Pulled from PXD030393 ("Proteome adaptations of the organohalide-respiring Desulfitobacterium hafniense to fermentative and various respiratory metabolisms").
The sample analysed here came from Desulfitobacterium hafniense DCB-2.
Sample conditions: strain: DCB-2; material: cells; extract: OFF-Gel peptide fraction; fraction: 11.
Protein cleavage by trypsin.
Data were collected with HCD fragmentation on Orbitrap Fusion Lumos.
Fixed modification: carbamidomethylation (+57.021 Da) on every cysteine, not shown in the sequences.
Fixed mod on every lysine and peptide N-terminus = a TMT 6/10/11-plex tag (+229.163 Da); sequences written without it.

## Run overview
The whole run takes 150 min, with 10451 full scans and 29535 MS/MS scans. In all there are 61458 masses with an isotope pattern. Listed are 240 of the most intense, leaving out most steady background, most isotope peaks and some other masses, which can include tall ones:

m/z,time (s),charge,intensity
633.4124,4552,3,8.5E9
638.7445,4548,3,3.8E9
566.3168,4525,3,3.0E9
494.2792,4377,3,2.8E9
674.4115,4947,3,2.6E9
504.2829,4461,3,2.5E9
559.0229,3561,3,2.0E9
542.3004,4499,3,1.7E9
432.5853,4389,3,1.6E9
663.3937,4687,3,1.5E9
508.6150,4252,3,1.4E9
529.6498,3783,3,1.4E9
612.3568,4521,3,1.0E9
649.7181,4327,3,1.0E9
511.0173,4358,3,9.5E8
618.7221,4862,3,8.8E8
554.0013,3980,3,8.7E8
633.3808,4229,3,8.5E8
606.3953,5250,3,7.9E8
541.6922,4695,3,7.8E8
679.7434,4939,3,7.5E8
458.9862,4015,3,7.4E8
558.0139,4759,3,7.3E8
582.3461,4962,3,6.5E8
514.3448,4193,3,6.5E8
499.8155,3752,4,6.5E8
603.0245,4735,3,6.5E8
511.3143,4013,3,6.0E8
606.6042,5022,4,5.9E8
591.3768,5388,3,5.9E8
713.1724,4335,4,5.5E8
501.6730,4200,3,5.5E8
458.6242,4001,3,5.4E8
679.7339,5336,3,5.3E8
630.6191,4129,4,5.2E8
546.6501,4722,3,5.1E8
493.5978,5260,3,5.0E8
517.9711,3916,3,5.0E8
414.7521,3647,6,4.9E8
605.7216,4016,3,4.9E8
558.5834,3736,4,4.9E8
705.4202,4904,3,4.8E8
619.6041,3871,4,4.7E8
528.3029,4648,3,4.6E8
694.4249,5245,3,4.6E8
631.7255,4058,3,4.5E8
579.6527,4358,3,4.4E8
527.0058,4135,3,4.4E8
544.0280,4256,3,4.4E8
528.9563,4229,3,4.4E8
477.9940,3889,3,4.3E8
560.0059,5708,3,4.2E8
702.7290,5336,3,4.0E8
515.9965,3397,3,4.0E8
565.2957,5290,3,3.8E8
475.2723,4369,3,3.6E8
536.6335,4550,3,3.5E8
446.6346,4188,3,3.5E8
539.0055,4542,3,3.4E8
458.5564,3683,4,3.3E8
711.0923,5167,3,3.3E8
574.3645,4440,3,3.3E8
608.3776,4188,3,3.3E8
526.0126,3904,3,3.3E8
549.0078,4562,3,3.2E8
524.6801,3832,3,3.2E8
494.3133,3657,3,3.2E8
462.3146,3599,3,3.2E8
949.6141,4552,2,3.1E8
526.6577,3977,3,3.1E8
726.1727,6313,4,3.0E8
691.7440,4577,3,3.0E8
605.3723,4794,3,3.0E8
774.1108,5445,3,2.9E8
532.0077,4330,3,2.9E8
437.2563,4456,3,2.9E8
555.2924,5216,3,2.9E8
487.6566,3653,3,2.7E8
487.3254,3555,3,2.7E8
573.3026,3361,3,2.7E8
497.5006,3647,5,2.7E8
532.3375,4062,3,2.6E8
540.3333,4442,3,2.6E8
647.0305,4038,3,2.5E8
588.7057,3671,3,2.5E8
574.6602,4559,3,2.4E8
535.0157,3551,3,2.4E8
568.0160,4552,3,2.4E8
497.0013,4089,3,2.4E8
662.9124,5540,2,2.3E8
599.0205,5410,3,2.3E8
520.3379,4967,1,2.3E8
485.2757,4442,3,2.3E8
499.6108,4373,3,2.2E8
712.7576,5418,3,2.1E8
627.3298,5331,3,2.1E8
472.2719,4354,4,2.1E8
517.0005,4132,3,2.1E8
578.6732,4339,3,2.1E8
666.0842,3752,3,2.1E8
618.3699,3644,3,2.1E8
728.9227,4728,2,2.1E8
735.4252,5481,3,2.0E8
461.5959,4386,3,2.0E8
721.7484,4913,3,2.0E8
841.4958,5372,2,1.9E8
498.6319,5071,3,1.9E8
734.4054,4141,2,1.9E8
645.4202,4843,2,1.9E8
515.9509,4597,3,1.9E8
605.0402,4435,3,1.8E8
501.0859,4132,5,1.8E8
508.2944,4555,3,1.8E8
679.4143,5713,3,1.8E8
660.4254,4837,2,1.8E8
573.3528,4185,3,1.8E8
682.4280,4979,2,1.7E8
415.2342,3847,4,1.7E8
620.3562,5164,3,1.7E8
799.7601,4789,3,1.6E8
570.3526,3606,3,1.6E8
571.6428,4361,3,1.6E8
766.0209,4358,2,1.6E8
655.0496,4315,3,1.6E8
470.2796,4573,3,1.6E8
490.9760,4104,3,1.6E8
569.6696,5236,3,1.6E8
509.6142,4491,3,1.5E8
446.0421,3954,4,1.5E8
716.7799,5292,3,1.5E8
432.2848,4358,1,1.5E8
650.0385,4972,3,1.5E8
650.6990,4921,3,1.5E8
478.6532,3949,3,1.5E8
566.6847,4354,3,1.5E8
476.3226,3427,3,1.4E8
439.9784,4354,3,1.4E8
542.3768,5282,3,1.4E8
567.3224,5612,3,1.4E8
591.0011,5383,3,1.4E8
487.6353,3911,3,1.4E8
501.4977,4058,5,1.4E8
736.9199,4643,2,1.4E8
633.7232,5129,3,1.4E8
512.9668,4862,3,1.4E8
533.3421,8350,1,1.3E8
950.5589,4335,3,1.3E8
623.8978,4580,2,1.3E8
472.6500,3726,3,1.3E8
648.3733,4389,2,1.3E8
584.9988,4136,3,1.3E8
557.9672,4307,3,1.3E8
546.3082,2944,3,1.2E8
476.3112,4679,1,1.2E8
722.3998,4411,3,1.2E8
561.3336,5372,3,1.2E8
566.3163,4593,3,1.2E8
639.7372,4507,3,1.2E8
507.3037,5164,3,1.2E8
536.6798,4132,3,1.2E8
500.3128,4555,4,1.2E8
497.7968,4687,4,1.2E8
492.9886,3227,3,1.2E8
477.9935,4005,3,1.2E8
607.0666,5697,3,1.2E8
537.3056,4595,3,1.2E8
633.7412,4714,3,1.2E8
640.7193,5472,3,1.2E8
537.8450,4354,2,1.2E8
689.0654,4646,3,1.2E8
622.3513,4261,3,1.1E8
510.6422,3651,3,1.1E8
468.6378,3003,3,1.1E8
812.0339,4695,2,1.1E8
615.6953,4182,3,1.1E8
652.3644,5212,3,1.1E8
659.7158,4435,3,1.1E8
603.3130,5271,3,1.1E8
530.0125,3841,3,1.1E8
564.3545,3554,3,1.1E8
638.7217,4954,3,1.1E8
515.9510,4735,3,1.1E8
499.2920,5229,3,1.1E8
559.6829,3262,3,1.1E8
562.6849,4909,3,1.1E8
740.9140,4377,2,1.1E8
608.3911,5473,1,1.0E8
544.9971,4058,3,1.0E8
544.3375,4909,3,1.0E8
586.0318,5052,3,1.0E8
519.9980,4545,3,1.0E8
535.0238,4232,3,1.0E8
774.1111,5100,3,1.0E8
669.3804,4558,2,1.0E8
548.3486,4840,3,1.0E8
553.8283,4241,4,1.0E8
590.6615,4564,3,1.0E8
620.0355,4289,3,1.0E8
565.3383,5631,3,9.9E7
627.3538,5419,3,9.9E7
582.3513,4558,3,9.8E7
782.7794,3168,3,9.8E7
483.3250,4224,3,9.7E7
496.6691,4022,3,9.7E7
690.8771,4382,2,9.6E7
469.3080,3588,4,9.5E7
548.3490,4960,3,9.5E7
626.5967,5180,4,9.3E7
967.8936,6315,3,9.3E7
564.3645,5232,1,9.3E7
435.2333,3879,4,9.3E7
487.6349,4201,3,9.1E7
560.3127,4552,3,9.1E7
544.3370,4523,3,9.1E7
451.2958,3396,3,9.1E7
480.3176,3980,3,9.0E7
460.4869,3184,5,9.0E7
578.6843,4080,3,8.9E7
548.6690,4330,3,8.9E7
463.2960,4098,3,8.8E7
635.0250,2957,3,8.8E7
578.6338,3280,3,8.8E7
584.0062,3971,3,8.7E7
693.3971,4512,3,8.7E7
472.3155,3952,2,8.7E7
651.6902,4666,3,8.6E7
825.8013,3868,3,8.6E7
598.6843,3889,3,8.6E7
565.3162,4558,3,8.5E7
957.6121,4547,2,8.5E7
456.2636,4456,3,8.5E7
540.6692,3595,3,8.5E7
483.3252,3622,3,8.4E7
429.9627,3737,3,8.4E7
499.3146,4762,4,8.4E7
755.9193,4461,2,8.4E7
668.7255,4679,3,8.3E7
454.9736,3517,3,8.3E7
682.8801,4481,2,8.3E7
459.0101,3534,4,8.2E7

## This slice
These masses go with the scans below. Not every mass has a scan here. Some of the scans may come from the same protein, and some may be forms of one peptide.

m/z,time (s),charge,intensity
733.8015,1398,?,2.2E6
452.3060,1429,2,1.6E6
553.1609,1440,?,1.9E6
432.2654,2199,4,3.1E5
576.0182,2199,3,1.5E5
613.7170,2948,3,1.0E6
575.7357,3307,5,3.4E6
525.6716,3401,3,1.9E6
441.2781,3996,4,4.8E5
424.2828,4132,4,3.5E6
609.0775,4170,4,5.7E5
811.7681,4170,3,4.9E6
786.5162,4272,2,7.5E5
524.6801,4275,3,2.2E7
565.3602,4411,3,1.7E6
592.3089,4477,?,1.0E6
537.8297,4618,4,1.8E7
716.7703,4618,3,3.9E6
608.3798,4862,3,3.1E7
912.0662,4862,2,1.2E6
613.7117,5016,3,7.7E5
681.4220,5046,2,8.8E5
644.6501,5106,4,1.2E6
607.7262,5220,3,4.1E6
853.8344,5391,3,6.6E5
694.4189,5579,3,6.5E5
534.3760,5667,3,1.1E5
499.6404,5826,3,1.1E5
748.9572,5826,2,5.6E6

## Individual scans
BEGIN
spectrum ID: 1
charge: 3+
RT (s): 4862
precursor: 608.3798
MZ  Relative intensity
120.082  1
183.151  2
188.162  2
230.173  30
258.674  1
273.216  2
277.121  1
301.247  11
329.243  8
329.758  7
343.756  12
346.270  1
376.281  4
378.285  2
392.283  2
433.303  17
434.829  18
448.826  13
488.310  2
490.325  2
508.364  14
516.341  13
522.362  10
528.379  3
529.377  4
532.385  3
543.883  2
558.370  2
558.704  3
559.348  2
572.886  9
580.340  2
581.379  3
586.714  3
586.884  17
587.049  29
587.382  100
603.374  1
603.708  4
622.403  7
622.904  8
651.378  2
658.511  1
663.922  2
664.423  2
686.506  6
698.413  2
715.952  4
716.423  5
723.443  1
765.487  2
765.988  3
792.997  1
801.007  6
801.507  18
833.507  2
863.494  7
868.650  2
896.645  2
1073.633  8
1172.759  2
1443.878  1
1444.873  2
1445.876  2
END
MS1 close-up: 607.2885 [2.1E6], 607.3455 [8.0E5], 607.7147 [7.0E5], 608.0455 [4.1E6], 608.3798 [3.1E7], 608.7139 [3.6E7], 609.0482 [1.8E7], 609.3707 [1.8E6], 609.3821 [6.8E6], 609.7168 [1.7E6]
Peptide: VKPIFEAM(ox)GK
Confidence in the match: 99%
Fragment assignments: 120.08 = imm F; 230.17 = whole tag; 301.25 = a1; 329.24 = b1; 343.76 = b2++; 376.28 = y1; 392.28 = b3++; 433.30 = y2; 448.83 = b4++; 516.34 = y3-CH4SO; 522.36 = b5++; 580.34 = y3; 586.88 = b6++; 587.05 = precursor-CH4SO+++; 587.38 = y4-CH4SO; 622.40 = b7++; 622.90 = b7++ isotope; 651.38 = y4; 658.51 = a2; 686.51 = b2; 716.42 = y5-CH4SO; 863.49 = y6-CH4SO; 868.65 = a4; 896.65 = b4; 1073.63 = y8-CH4SO; 1172.76 = b6

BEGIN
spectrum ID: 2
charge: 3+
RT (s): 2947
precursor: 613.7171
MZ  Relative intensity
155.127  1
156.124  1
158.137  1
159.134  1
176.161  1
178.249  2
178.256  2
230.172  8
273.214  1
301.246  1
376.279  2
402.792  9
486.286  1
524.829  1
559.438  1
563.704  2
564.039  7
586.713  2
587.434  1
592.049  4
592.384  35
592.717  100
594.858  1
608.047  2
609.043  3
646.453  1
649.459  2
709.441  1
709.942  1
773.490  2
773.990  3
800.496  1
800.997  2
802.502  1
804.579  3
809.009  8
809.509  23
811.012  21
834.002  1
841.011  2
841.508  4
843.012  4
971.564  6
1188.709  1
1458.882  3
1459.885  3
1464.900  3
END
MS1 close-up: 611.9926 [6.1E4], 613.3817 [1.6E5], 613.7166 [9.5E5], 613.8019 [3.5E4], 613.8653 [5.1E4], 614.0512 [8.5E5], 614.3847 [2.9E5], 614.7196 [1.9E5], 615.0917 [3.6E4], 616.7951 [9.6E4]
Peptide: KGM(ox)EDAKK
Confidence in the match: 45%
Other contenders: none of these (prob. 55%)
Fragment assignments: 230.17 = whole tag; 376.28 = y1; 402.79 = y3++; 524.83 = y5++; 559.44 = a1; 587.43 = b1; 592.38 = precursor-CH4SO+++; 608.05 = precursor-NH3+++; 804.58 = y3; 971.56 = b5-CH4SO; 1188.71 = y7-CH4SO

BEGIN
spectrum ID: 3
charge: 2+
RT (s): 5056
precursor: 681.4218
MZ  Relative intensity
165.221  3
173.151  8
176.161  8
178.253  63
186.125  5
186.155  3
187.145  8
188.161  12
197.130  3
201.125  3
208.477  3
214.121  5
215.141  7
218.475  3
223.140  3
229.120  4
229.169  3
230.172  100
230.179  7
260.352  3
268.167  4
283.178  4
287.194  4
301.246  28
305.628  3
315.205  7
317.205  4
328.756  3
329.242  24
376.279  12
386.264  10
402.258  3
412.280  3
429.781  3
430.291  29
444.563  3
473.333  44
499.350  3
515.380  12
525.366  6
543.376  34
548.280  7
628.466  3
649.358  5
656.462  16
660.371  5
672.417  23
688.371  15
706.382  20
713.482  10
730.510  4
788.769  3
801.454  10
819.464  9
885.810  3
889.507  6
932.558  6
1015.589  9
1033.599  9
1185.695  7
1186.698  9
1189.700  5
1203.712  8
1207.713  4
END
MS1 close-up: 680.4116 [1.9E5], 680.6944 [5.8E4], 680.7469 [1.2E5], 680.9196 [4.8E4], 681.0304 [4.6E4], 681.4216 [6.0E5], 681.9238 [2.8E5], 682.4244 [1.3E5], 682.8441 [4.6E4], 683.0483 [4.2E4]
Peptide: VTLIGCP(ox)K
Confidence in the match: 60%
Other contenders: none of these (prob. 40%)
Fragment assignments: 230.17 = whole tag; 301.25 = a1; 329.24 = b1; 376.28 = y1; 412.28 = b2-H2O; 430.29 = b2; 515.38 = a3; 525.37 = b3-H2O; 543.38 = b3; 628.47 = a4; 649.36 = y3; 656.46 = b4; 672.42 = precursor-H2O++; 688.37 = y4-H2O; 706.38 = y4; 713.48 = b5; 819.46 = y5; 932.56 = y6; 1015.59 = y7-H2O; 1033.60 = y7

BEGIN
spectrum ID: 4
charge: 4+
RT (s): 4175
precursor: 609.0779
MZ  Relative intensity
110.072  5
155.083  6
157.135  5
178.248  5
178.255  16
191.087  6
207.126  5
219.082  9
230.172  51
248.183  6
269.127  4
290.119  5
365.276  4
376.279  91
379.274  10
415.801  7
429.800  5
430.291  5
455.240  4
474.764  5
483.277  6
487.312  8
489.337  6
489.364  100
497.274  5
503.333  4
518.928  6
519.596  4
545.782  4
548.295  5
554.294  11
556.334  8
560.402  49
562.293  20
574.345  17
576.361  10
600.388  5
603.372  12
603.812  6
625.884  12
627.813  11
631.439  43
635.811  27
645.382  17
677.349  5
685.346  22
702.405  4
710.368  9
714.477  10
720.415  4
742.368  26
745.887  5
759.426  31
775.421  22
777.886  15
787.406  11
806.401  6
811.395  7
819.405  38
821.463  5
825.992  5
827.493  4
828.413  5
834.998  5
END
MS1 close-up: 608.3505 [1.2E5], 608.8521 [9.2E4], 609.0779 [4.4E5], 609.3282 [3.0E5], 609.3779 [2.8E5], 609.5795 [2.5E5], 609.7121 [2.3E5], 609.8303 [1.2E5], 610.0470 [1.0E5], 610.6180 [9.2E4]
Peptide: SLGSANPHNM(diox)VNATM(ox)AALK
Confidence in the match: 90%
Fragment assignments: 110.07 = imm H; 191.09 = internal-M(ox)A-CO; 219.08 = internal-M(ox)A; 230.17 = whole tag; 290.12 = internal-M(ox)AA; 376.28 = y1; 430.29 = b2; 487.31 = b3; 489.36 = y2; 497.27 = b8++; 545.78 = b9-NH3++; 554.29 = b9++; 556.33 = b4-H2O; 560.40 = y3; 574.35 = b4; 631.44 = y4; 635.81 = b10++; 645.38 = b5; 685.35 = b11++; 714.48 = y5-CH4SO; 742.37 = b12++; 759.43 = b6; 777.89 = b13++; 819.41 = b14-H2O++; 828.41 = b14++

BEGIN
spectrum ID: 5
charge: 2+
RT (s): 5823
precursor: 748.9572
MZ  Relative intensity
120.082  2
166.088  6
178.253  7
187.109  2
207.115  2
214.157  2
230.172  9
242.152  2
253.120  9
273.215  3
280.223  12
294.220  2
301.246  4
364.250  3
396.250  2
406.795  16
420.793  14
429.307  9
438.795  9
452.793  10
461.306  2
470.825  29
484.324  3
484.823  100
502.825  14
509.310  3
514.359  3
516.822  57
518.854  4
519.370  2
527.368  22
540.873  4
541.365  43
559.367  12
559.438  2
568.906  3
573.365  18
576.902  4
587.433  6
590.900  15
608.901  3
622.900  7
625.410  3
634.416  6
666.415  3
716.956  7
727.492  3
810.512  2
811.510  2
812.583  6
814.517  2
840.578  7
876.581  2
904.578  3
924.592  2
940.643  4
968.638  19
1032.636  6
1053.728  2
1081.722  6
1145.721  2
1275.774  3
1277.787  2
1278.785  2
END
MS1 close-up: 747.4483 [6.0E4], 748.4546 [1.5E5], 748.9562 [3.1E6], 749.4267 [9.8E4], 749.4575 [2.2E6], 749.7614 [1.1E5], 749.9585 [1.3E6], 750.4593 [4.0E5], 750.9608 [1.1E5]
Peptide: KM(ox)GLQIVSF
Confidence in the match: 99%
Fragment assignments: 120.08 = imm F; 166.09 = y1; 230.17 = whole tag; 253.12 = y2; 452.79 = b4++; 516.82 = b5++; 559.44 = a1; 573.37 = b6++; 587.43 = b1; 622.90 = b7++; 666.42 = b8++; 716.96 = precursor-CH4SO++; 727.49 = b3-CH4SO; 840.58 = b4-CH4SO; 876.58 = a4; 904.58 = b4; 968.64 = b5-CH4SO; 1032.64 = b5; 1081.72 = b6-CH4SO; 1145.72 = b6

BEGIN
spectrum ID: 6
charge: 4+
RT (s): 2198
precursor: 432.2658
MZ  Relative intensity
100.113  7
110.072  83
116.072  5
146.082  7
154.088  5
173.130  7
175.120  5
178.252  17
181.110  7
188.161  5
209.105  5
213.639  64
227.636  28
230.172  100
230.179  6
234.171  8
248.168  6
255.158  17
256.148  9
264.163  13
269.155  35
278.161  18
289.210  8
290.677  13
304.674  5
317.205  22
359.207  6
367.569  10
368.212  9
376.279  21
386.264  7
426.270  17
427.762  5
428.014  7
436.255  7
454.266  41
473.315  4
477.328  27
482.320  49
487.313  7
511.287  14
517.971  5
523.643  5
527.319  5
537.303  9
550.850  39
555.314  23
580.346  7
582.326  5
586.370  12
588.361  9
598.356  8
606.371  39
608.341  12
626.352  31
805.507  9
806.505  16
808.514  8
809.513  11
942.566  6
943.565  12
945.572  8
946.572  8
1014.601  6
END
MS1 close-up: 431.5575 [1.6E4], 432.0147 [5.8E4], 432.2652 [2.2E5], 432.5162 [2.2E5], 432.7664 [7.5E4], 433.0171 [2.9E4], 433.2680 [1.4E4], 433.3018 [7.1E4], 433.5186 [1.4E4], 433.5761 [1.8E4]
Peptide: SHTAHKETK
Confidence in the match: 99%
Fragment assignments: 110.07 = imm H; 181.11 = internal-AH-CO; 209.11 = internal-AH; 227.64 = b2++; 230.17 = whole tag; 269.16 = b3-H2O++; 278.16 = b3++; 289.21 = a1; 304.67 = b4-H2O++; 317.21 = b1; 367.57 = y5+++; 376.28 = y1; 426.27 = a2; 427.76 = precursor-H2O++++; 428.01 = precursor-H2O++++ isotope; 436.26 = b2-H2O; 454.27 = b2; 473.32 = y4-H2O++; 477.33 = y2; 482.32 = y4++; 487.31 = internal-KE; 527.32 = a3; 537.30 = b3-H2O; 550.85 = y5++; 555.31 = b3; 586.37 = y6++; 588.36 = y3-H2O; 598.36 = a4; 606.37 = y3; 608.34 = b4-H2O; 626.35 = b4

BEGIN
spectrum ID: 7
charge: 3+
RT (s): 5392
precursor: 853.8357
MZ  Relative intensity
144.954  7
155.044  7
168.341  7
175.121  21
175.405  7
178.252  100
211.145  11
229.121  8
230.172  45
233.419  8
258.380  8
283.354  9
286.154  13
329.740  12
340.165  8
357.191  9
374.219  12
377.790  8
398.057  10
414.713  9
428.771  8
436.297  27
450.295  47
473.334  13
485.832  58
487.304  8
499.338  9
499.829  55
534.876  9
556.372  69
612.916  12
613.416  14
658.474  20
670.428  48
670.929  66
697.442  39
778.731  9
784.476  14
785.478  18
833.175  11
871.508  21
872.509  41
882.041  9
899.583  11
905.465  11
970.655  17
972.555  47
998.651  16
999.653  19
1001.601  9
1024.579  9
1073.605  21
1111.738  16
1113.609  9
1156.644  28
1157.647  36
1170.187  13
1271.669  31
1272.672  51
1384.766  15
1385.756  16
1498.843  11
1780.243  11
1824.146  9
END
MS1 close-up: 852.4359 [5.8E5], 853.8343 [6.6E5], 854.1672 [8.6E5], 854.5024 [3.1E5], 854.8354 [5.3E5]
Peptide: AKPGSVLIDM(ox)TTSSPLLAQR
Confidence in the match: 99%
Fragment assignments: 175.12 = y1; 230.17 = whole tag; 286.15 = y2-NH3; 329.74 = b2++; 357.19 = y3-NH3; 374.22 = y3; 450.30 = b5++; 487.30 = y4; 499.83 = b6++; 556.37 = b7++; 612.92 = b8++; 613.42 = b8++ isotope; 658.47 = b2; 670.43 = b9++; 670.93 = b9++ isotope; 697.44 = y6; 784.48 = y7; 871.51 = y8; 899.58 = b5; 970.66 = a6; 972.56 = y9; 998.65 = b6; 999.65 = b6 isotope; 1073.61 = y10; 1111.74 = b7; 1156.64 = y11-CH4SO; 1157.65 = y11-CH4SO isotope; 1271.67 = y12-CH4SO; 1384.77 = y13-CH4SO

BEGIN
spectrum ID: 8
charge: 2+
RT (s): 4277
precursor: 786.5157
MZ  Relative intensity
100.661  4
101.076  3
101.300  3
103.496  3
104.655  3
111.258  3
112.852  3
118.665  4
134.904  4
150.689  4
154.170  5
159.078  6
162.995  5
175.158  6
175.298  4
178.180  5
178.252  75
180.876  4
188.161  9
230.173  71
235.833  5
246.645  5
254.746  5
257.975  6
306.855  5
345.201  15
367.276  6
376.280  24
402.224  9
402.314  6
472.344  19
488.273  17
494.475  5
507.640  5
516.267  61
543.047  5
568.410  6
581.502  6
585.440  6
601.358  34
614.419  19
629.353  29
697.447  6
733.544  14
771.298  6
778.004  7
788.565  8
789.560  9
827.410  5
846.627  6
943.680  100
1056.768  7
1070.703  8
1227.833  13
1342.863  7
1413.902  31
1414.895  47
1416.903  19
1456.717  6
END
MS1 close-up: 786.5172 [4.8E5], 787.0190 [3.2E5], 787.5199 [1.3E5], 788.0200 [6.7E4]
Peptide: DGNIPLKK
Confidence in the match: 99%
Fragment assignments: 230.17 = whole tag; 345.20 = b1; 376.28 = y1; 402.22 = b2; 472.34 = y4++; 488.27 = a3; 516.27 = b3; 568.41 = internal-PLK; 601.36 = a4; 614.42 = y7++; 629.35 = b4; 733.54 = y2; 778.00 = precursor-NH3++; 846.63 = y3; 943.68 = y4; 1056.77 = y5; 1227.83 = y7

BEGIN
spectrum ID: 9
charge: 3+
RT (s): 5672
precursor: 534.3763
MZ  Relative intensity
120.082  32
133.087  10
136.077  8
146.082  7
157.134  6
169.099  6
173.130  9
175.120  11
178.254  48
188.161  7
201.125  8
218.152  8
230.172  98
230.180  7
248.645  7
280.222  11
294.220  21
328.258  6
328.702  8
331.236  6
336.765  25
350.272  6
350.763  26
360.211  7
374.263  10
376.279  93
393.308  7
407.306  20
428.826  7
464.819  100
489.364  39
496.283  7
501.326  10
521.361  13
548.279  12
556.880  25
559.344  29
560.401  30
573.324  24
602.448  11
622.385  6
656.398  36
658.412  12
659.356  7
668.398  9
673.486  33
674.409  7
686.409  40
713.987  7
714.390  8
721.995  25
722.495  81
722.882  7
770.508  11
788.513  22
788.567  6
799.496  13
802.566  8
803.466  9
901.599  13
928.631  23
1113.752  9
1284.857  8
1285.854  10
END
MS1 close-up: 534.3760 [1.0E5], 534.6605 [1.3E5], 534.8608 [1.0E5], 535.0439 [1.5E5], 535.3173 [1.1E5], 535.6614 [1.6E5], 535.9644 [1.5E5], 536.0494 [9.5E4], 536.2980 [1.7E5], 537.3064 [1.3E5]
Peptide: KIIDIALK
Confidence in the match: 98%
Fragment assignments: 230.17 = whole tag; 294.22 = b1++; 350.76 = b2++; 376.28 = y1; 407.31 = b3++; 464.82 = b4++; 489.36 = y2; 521.36 = b5++; 556.88 = b6++; 560.40 = y3; 673.49 = y4; 770.51 = y5-H2O; 788.51 = y5; 901.60 = y6; 928.63 = b4

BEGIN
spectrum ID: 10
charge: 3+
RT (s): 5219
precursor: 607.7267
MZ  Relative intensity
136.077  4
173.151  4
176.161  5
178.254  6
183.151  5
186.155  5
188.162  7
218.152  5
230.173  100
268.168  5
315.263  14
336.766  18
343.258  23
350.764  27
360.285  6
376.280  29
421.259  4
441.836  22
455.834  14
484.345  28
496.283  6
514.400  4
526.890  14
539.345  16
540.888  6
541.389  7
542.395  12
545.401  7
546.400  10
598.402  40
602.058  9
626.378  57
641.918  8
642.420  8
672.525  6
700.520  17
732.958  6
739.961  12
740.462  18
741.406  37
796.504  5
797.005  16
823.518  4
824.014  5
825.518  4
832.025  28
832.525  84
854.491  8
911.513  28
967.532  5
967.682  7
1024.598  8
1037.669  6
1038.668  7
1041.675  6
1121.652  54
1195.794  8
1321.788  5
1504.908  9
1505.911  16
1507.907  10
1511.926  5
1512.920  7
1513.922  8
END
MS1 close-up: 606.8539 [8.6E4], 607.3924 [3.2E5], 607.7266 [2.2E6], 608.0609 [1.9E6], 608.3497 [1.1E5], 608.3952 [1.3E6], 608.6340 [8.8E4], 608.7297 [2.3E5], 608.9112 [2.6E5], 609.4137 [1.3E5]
Peptide: LKPLGIDSYK
Confidence in the match: 99%
Fragment assignments: 136.08 = imm Y; 230.17 = whole tag; 268.17 = internal-PLG; 315.26 = a1; 343.26 = b1; 350.76 = b2++; 376.28 = y1; 455.83 = b4++; 484.35 = b5++; 496.28 = internal-PLGID; 539.35 = y2; 540.89 = b6++; 541.39 = b6++ isotope; 598.40 = b7++; 626.38 = y3; 641.92 = b8++; 642.42 = b8++ isotope; 672.53 = a2; 700.52 = b2; 739.96 = y9++; 740.46 = y9++ isotope; 741.41 = y4; 854.49 = y5; 911.51 = y6; 967.68 = b5; 1024.60 = y7; 1121.65 = y8; 1195.79 = b7

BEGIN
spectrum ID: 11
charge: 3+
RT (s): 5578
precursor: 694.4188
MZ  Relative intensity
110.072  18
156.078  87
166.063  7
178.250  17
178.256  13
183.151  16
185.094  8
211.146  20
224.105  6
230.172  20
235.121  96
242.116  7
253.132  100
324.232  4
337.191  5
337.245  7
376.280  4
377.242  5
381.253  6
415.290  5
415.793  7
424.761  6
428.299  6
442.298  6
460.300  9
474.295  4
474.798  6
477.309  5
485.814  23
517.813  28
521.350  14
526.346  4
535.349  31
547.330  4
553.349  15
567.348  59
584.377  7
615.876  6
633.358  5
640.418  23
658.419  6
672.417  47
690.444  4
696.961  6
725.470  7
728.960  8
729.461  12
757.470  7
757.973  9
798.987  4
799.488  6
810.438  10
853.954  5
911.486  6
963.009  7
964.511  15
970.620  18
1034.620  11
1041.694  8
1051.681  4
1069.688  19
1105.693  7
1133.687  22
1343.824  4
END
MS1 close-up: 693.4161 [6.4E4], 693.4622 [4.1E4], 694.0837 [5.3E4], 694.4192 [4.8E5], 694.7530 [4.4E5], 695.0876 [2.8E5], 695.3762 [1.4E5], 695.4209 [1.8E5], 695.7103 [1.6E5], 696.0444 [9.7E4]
Peptide: KNM(ox)VSVPLIGTTIPH
Confidence in the match: 99%
Fragment assignments: 110.07 = imm H; 156.08 = y1; 183.15 = internal-PL-CO; 211.15 = internal-PL; 230.17 = whole tag; 235.12 = y2-H2O; 253.13 = y2; 324.23 = internal-PLI; 381.25 = internal-PLIG; 424.76 = b3++; 474.30 = b4++; 517.81 = b5++; 567.35 = b6++; 615.88 = b7++; 672.42 = b8++; 728.96 = b9++; 729.46 = b9++ isotope; 757.47 = b10++; 757.97 = b10++ isotope; 798.99 = b11-H2O++; 799.49 = b11-NH3++; 970.62 = b5-CH4SO; 1034.62 = b5; 1069.69 = b6-CH4SO; 1105.69 = a6; 1133.69 = b6; 1343.82 = b8

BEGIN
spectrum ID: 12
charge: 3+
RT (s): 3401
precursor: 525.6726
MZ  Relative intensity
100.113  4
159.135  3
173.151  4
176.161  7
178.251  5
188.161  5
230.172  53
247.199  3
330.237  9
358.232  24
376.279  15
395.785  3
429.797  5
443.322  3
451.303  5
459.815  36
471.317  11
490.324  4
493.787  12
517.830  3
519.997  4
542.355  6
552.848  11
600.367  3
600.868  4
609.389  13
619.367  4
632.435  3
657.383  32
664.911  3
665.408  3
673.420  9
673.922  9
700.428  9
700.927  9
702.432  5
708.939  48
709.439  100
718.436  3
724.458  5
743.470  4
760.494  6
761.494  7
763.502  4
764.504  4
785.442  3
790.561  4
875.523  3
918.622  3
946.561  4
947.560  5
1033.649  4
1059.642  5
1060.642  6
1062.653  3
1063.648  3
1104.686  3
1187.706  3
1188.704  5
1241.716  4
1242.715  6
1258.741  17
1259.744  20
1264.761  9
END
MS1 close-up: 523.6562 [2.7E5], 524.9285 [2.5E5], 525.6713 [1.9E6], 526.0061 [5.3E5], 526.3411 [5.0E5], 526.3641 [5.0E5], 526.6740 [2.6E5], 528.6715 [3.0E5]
Peptide: QLADQGKK
Confidence in the match: 99%
Fragment assignments: 230.17 = whole tag; 330.24 = a1; 358.23 = b1; 376.28 = y1; 395.79 = y3++; 443.32 = a2; 451.30 = y4-NH3++; 459.82 = y4++; 471.32 = b2; 520.00 = precursor-NH3+++; 542.36 = b3; 552.85 = y6++; 600.37 = b7++; 600.87 = b7++ isotope; 609.39 = y7++; 657.38 = b4; 785.44 = b5; 790.56 = y3; 918.62 = y4; 1033.65 = y5; 1104.69 = y6

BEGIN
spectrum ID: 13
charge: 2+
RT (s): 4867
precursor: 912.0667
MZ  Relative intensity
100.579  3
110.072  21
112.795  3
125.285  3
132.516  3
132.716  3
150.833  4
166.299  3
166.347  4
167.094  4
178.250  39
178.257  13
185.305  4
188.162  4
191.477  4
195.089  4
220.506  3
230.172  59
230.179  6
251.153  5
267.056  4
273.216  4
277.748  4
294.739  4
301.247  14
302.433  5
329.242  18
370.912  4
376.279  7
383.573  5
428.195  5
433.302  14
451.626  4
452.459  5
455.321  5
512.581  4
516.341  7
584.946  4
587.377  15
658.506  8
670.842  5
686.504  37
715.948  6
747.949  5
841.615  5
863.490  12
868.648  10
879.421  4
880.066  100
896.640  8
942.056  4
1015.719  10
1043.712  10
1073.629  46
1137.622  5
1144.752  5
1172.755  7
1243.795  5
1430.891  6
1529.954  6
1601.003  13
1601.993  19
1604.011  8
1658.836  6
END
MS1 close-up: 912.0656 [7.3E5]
Same neutral mass as scan 1, at another charge and at about the same time. Recurring here: scan 1's b1, b2, b4, b6, y1 and y2.
Peptide: VKPIFEAM(ox)GK
Confidence in the match: 99%
Fragment assignments: 230.17 = whole tag; 301.25 = a1; 329.24 = b1; 376.28 = y1; 433.30 = y2; 516.34 = y3-CH4SO; 587.38 = y4-CH4SO; 658.51 = a2; 686.50 = b2; 715.95 = y9-CH4SO++; 747.95 = y9++; 863.49 = y6-CH4SO; 868.65 = a4; 880.07 = precursor-CH4SO++; 896.64 = b4; 1015.72 = a5; 1043.71 = b5; 1073.63 = y8-CH4SO; 1137.62 = y8; 1172.76 = b6; 1243.80 = b7; 1430.89 = y9-CH4SO

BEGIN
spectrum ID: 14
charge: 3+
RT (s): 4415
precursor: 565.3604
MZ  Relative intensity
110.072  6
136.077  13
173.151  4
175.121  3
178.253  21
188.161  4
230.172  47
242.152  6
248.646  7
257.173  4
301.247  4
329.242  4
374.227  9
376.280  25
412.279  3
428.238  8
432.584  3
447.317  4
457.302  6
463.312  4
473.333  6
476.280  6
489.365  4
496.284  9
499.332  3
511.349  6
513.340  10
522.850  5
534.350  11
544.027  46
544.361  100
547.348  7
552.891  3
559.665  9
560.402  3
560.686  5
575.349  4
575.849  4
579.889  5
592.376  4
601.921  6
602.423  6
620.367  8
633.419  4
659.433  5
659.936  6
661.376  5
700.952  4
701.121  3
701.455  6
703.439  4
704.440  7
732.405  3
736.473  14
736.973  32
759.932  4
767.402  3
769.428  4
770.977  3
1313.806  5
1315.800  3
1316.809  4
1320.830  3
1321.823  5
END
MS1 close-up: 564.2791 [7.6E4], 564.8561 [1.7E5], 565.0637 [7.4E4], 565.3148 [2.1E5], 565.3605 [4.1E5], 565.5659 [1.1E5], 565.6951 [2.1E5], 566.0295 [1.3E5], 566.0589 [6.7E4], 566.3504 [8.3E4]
Peptide: M(ox)DVLKVSAK
Confidence in the match: 85%
Other contenders: none of these (prob. 15%)
Fragment assignments: 230.17 = whole tag; 376.28 = y1; 428.24 = b2-CH4SO; 447.32 = y2; 534.35 = y3; 544.03 = precursor-CH4SO+++; 601.92 = y7++; 602.42 = y7++ isotope; 633.42 = y4; 659.43 = y8++; 659.94 = y8++ isotope

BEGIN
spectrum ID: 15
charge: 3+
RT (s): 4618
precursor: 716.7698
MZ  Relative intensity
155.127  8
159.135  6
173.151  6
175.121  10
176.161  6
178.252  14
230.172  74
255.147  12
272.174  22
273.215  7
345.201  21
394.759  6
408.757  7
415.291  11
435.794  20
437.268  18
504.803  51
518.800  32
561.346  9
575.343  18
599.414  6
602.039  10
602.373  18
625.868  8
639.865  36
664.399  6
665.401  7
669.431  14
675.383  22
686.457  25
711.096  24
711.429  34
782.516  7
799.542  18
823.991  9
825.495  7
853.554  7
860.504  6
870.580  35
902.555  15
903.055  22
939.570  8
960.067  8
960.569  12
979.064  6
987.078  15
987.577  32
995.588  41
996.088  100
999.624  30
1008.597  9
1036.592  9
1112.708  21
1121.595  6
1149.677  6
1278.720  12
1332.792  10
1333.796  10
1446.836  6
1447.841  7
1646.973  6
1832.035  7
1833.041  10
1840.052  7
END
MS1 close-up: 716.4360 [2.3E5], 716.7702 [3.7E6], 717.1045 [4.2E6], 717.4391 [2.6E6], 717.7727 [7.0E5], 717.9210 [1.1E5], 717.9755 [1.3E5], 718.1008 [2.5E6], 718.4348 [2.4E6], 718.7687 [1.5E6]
Peptide: DKNGYLEALGKPR
Confidence in the match: 99%
Fragment assignments: 175.12 = y1; 230.17 = whole tag; 255.15 = y2-NH3; 272.17 = y2; 345.20 = b1; 408.76 = b3++; 415.29 = internal-GK; 435.79 = y6++; 437.27 = b4++; 518.80 = b5++; 575.34 = b6++; 599.41 = internal-ALGK; 602.04 = y12+++; 602.37 = y12+++ isotope; 639.87 = b7++; 669.43 = y4-NH3; 675.38 = b8++; 686.46 = y4; 711.10 = precursor-NH3+++; 711.43 = precursor-NH3+++ isotope; 782.52 = y5-NH3; 799.54 = y5; 853.55 = y6-NH3; 870.58 = y6; 902.56 = y12++; 903.06 = y12++ isotope; 999.62 = y7; 1008.60 = a5; 1036.59 = b5; 1112.71 = y8; 1149.68 = b6; 1278.72 = b7; 1332.79 = y10; 1333.80 = y10 isotope; 1446.84 = y11; 1447.84 = y11 isotope

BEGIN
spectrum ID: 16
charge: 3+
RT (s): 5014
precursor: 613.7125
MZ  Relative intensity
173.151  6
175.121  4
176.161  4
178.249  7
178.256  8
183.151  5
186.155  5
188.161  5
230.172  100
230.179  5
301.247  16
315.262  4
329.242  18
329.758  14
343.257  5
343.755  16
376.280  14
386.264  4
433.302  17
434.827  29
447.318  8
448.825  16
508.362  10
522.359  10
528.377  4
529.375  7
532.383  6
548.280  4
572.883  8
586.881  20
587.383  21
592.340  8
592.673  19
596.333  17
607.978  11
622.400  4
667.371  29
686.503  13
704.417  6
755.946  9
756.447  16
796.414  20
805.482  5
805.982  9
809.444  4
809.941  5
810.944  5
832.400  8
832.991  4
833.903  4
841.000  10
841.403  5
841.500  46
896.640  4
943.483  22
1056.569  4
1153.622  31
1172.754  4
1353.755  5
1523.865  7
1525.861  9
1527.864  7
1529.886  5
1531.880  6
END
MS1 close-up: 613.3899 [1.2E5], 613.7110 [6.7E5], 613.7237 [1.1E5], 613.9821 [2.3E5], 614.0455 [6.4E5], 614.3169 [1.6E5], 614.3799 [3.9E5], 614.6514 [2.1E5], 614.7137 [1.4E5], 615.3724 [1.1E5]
Against scan 13, this peptide measures about 16.00 Da heavier. Recurring here: that scan's b1, b2, b4, b6, y1 and y2. Shifted by that mass, divided by the ion's charge: that scan's y8 to 1153.62, y9++ to 755.95.
Peptide: VKPIFEAM(diox)GK
Confidence in the match: 90%
Fragment assignments: 230.17 = whole tag; 301.25 = a1; 329.24 = b1; 343.76 = b2++; 376.28 = y1; 433.30 = y2; 448.83 = b4++; 522.36 = b5++; 586.88 = b6++; 587.38 = b6++ isotope; 596.33 = y3; 622.40 = b7++; 667.37 = y4; 686.50 = b2; 755.95 = y9++; 756.45 = y9++ isotope; 796.41 = y5; 896.64 = b4; 943.48 = y6; 1056.57 = y7; 1153.62 = y8; 1172.75 = b6

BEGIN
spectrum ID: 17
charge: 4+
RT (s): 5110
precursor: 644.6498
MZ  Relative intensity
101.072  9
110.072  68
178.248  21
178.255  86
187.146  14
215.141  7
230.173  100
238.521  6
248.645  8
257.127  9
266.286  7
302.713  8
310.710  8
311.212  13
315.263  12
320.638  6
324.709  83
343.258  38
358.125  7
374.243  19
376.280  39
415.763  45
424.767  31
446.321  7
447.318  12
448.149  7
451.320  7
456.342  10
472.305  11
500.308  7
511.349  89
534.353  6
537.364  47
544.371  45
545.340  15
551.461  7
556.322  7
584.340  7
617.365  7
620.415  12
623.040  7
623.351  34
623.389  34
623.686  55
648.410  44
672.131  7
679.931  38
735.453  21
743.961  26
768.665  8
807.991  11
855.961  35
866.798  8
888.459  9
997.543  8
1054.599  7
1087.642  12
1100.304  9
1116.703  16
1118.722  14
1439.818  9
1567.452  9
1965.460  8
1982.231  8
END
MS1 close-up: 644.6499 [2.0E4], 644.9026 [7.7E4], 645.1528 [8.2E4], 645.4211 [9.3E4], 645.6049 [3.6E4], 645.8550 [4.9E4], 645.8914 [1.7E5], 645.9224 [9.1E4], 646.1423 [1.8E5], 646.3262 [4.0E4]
Peptide: LPAHVTLQQIGDATKPAK
Confidence in the match: 99%
Fragment assignments: 101.07 = imm Q; 110.07 = imm H; 187.15 = internal-TL-CO; 215.14 = internal-TL; 230.17 = whole tag; 257.13 = internal-QQ; 315.26 = a1; 324.71 = b4++; 343.26 = b1; 374.24 = b5++; 376.28 = y1; 415.76 = b6-H2O++; 424.77 = b6++; 447.32 = y2; 451.32 = y4++; 472.31 = b7-H2O++; 511.35 = b3; 537.36 = y6++; 544.37 = y3; 545.34 = b8++; 620.42 = a4; 623.39 = y8++; 648.41 = b4; 679.93 = y9++; 735.45 = y10-NH3++; 743.96 = y10++; 807.99 = y11++

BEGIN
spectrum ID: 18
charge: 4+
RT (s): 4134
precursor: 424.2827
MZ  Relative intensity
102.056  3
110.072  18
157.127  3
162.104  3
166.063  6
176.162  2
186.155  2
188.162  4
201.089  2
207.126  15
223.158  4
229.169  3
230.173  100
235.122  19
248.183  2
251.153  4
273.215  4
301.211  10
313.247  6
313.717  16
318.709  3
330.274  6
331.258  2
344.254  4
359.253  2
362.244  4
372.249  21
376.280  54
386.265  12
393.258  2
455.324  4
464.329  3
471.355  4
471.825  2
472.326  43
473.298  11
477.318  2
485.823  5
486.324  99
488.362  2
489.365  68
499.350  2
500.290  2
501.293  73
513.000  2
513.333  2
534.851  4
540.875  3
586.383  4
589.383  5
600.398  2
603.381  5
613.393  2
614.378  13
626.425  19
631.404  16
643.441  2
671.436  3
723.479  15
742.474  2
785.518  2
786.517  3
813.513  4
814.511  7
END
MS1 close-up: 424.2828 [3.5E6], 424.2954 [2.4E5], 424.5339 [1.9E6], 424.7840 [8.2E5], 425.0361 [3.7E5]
Peptide: AAELKPHLK
Confidence in the match: 99%
Fragment assignments: 102.06 = imm E; 110.07 = imm H; 201.09 = internal-AE; 207.13 = internal-PH-CO; 223.16 = internal-HL-CO; 230.17 = whole tag; 235.12 = internal-PH; 251.15 = internal-HL; 273.22 = a1; 301.21 = b1; 313.72 = y3++; 344.25 = a2; 359.25 = y1-NH3; 362.24 = y4++; 372.25 = b2; 376.28 = y1; 455.32 = internal-KP; 471.36 = y2-H2O; 473.30 = a3; 477.32 = b5-H2O++; 486.32 = b5++; 489.37 = y2; 501.29 = b3; 534.85 = b6++; 540.88 = y5++; 586.38 = a4; 600.40 = internal-ELK; 603.38 = b7++; 614.38 = b4; 626.43 = y3; 671.44 = internal-AELK; 723.48 = y4

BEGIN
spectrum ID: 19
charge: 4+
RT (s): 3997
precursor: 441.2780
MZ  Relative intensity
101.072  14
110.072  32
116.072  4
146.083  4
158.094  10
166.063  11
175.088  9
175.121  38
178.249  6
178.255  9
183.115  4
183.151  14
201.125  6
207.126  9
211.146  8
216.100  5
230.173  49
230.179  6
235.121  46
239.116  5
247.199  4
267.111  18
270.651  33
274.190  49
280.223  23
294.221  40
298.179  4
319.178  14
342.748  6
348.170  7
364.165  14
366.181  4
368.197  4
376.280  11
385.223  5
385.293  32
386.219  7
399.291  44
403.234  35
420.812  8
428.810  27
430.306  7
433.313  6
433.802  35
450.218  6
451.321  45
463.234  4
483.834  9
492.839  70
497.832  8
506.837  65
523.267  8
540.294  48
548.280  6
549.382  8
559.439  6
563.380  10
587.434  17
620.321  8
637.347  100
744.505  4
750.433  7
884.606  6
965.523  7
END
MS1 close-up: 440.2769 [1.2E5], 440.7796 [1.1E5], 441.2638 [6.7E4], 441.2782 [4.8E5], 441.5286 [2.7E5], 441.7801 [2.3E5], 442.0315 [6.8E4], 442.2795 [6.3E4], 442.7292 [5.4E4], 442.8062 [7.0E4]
Peptide: KPLSQLPHEVR
Confidence in the match: 99%
Fragment assignments: 101.07 = imm Q; 110.07 = imm H; 158.09 = y1-NH3; 175.12 = y1; 183.12 = internal-LS-H2O; 183.15 = internal-PL-CO; 201.13 = internal-LS; 207.13 = internal-PH-CO; 211.15 = internal-PL; 216.10 = internal-SQ; 230.17 = whole tag; 235.12 = internal-PH; 239.12 = internal-HE-CO; 267.11 = internal-HE; 270.65 = y4++; 274.19 = y2; 294.22 = b1++; 298.18 = internal-PLS; 319.18 = y5++; 342.75 = b2++; 348.17 = internal-HEV-H2O; 364.17 = internal-PHE; 366.18 = internal-HEV; 385.22 = y3-H2O; 399.29 = b3++; 403.23 = y3; 433.80 = b4-H2O++; 463.23 = internal-PHEV; 497.83 = b5-H2O++; 506.84 = b5++; 523.27 = y4-NH3; 540.29 = y4; 559.44 = a1; 563.38 = b6++; 587.43 = b1; 620.32 = y5-NH3; 637.35 = y5; 750.43 = y6; 884.61 = b4; 965.52 = y8

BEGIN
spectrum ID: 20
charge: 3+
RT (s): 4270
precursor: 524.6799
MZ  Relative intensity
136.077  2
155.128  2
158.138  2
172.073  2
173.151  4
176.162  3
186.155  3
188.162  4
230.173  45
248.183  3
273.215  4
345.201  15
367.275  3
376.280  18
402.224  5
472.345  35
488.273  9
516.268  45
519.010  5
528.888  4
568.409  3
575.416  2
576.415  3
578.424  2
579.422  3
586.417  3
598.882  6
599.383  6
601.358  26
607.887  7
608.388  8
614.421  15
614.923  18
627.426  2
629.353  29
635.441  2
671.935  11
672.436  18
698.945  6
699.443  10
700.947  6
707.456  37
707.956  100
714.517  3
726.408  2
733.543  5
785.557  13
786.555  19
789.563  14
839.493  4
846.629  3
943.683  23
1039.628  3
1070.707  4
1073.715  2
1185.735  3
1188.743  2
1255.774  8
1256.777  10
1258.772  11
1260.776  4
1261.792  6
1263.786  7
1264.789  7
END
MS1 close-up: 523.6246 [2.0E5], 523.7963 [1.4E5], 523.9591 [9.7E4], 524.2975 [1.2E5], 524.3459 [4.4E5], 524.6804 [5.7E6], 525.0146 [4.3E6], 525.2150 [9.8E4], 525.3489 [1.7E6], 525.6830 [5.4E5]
Same neutral mass as scan 8, at another charge and at about the same time. Shared peaks include that scan's b3, b4, y1, y2, y3, y4, y4++ and y7++.
Peptide: DGNIPLKK
Confidence in the match: 99%
Fragment assignments: 230.17 = whole tag; 345.20 = b1; 367.28 = y2++; 376.28 = y1; 402.22 = b2; 472.35 = y4++; 488.27 = a3; 516.27 = b3; 519.01 = precursor-NH3+++; 528.89 = y5++; 568.41 = internal-PLK; 598.88 = b7++; 599.38 = b7++ isotope; 601.36 = a4; 614.42 = y7++; 614.92 = y7++ isotope; 629.35 = b4; 726.41 = b5; 733.54 = y2; 839.49 = b6; 846.63 = y3; 943.68 = y4

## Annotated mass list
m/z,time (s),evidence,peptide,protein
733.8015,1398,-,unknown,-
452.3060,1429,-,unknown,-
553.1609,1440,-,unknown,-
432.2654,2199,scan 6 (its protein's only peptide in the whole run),SHTAHKETK,rpmG (rests on one peptide)
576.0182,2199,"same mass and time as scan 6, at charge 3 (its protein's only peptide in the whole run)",SHTAHKETK,rpmG (rests on one peptide)
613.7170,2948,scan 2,KGM(ox)EDAKK (only a guess),"rpsE, if the peptide is right"
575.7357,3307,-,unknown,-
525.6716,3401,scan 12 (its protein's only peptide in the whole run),QLADQGKK,Metalloenzyme domain protein (B8G0M7) (rests on one peptide)
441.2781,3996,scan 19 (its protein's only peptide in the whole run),KPLSQLPHEVR,16S rRNA (cytosine(967)-C(5))-methyltransferase (B8FS79) (rests on one peptide)
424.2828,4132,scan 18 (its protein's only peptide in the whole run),AAELKPHLK,Uncharacterized protein (B8FVP1) (rests on one peptide)
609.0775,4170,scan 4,SLGSANPHNM(diox)VNATM(ox)AALK,rpsE
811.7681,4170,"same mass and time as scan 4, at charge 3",SLGSANPHNM(diox)VNATM(ox)AALK,rpsE
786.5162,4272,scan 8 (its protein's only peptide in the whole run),DGNIPLKK,Dipeptidase (B8FX75) (rests on one peptide)
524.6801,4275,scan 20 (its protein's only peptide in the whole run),DGNIPLKK,Dipeptidase (B8FX75) (rests on one peptide)
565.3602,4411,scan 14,M(ox)DVLKVSAK,Stage V sporulation protein S (B8G063)
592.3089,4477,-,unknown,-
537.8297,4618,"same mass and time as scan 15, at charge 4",DKNGYLEALGKPR,Band 7 protein (B8G2I2)
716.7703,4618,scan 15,DKNGYLEALGKPR,Band 7 protein (B8G2I2)
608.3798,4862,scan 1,VKPIFEAM(ox)GK,6-phosphogluconate dehydrogenase NAD-binding (B8G256)
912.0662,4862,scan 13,VKPIFEAM(ox)GK,6-phosphogluconate dehydrogenase NAD-binding (B8G256)
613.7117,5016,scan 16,VKPIFEAM(diox)GK,6-phosphogluconate dehydrogenase NAD-binding (B8G256)
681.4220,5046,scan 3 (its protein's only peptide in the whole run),VTLIGCP(ox)K (uncertain),"4Fe-4S ferredoxin iron-sulfur binding domain protein (B8FVV4), if the peptide is right (rests on one peptide)"
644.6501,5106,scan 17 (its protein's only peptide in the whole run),LPAHVTLQQIGDATKPAK,NADH:flavin oxidoreductase/NADH oxidase (B8FWN9) (rests on one peptide)
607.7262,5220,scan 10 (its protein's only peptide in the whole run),LKPLGIDSYK,Peptidase U32 (B8FQB5) (rests on one peptide)
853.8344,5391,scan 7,AKPGSVLIDM(ox)TTSSPLLAQR,6-phosphogluconate dehydrogenase NAD-binding (B8G256)
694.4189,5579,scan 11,KNM(ox)VSVPLIGTTIPH,rpsE
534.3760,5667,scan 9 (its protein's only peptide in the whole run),KIIDIALK,"Transcriptional regulator, AraC family (B8FXX5) (rests on one peptide)"
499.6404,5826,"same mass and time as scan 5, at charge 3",KM(ox)GLQIVSF,Band 7 protein (B8G2I2)
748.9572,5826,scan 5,KM(ox)GLQIVSF,Band 7 protein (B8G2I2)

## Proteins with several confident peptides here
- Scans 1, 7, 13 and 16: 2 peptides of 6-phosphogluconate dehydrogenase NAD-binding (Dhaf_1318, B8G256). These scans cover residues 89-108 and 151-160 of its 291 residues.
- Scans 4 and 11: 2 peptides of Small ribosomal subunit protein uS5 (rpsE, B8G1Y3). These scans cover residues 69-83 and 127-145 of its 166 residues. Scan 2 may belong here too.
- Scans 5 and 15: 2 peptides of Band 7 protein (Dhaf_3314, B8G2I2). These scans cover residues 175-183 and 190-202 of its 495 residues.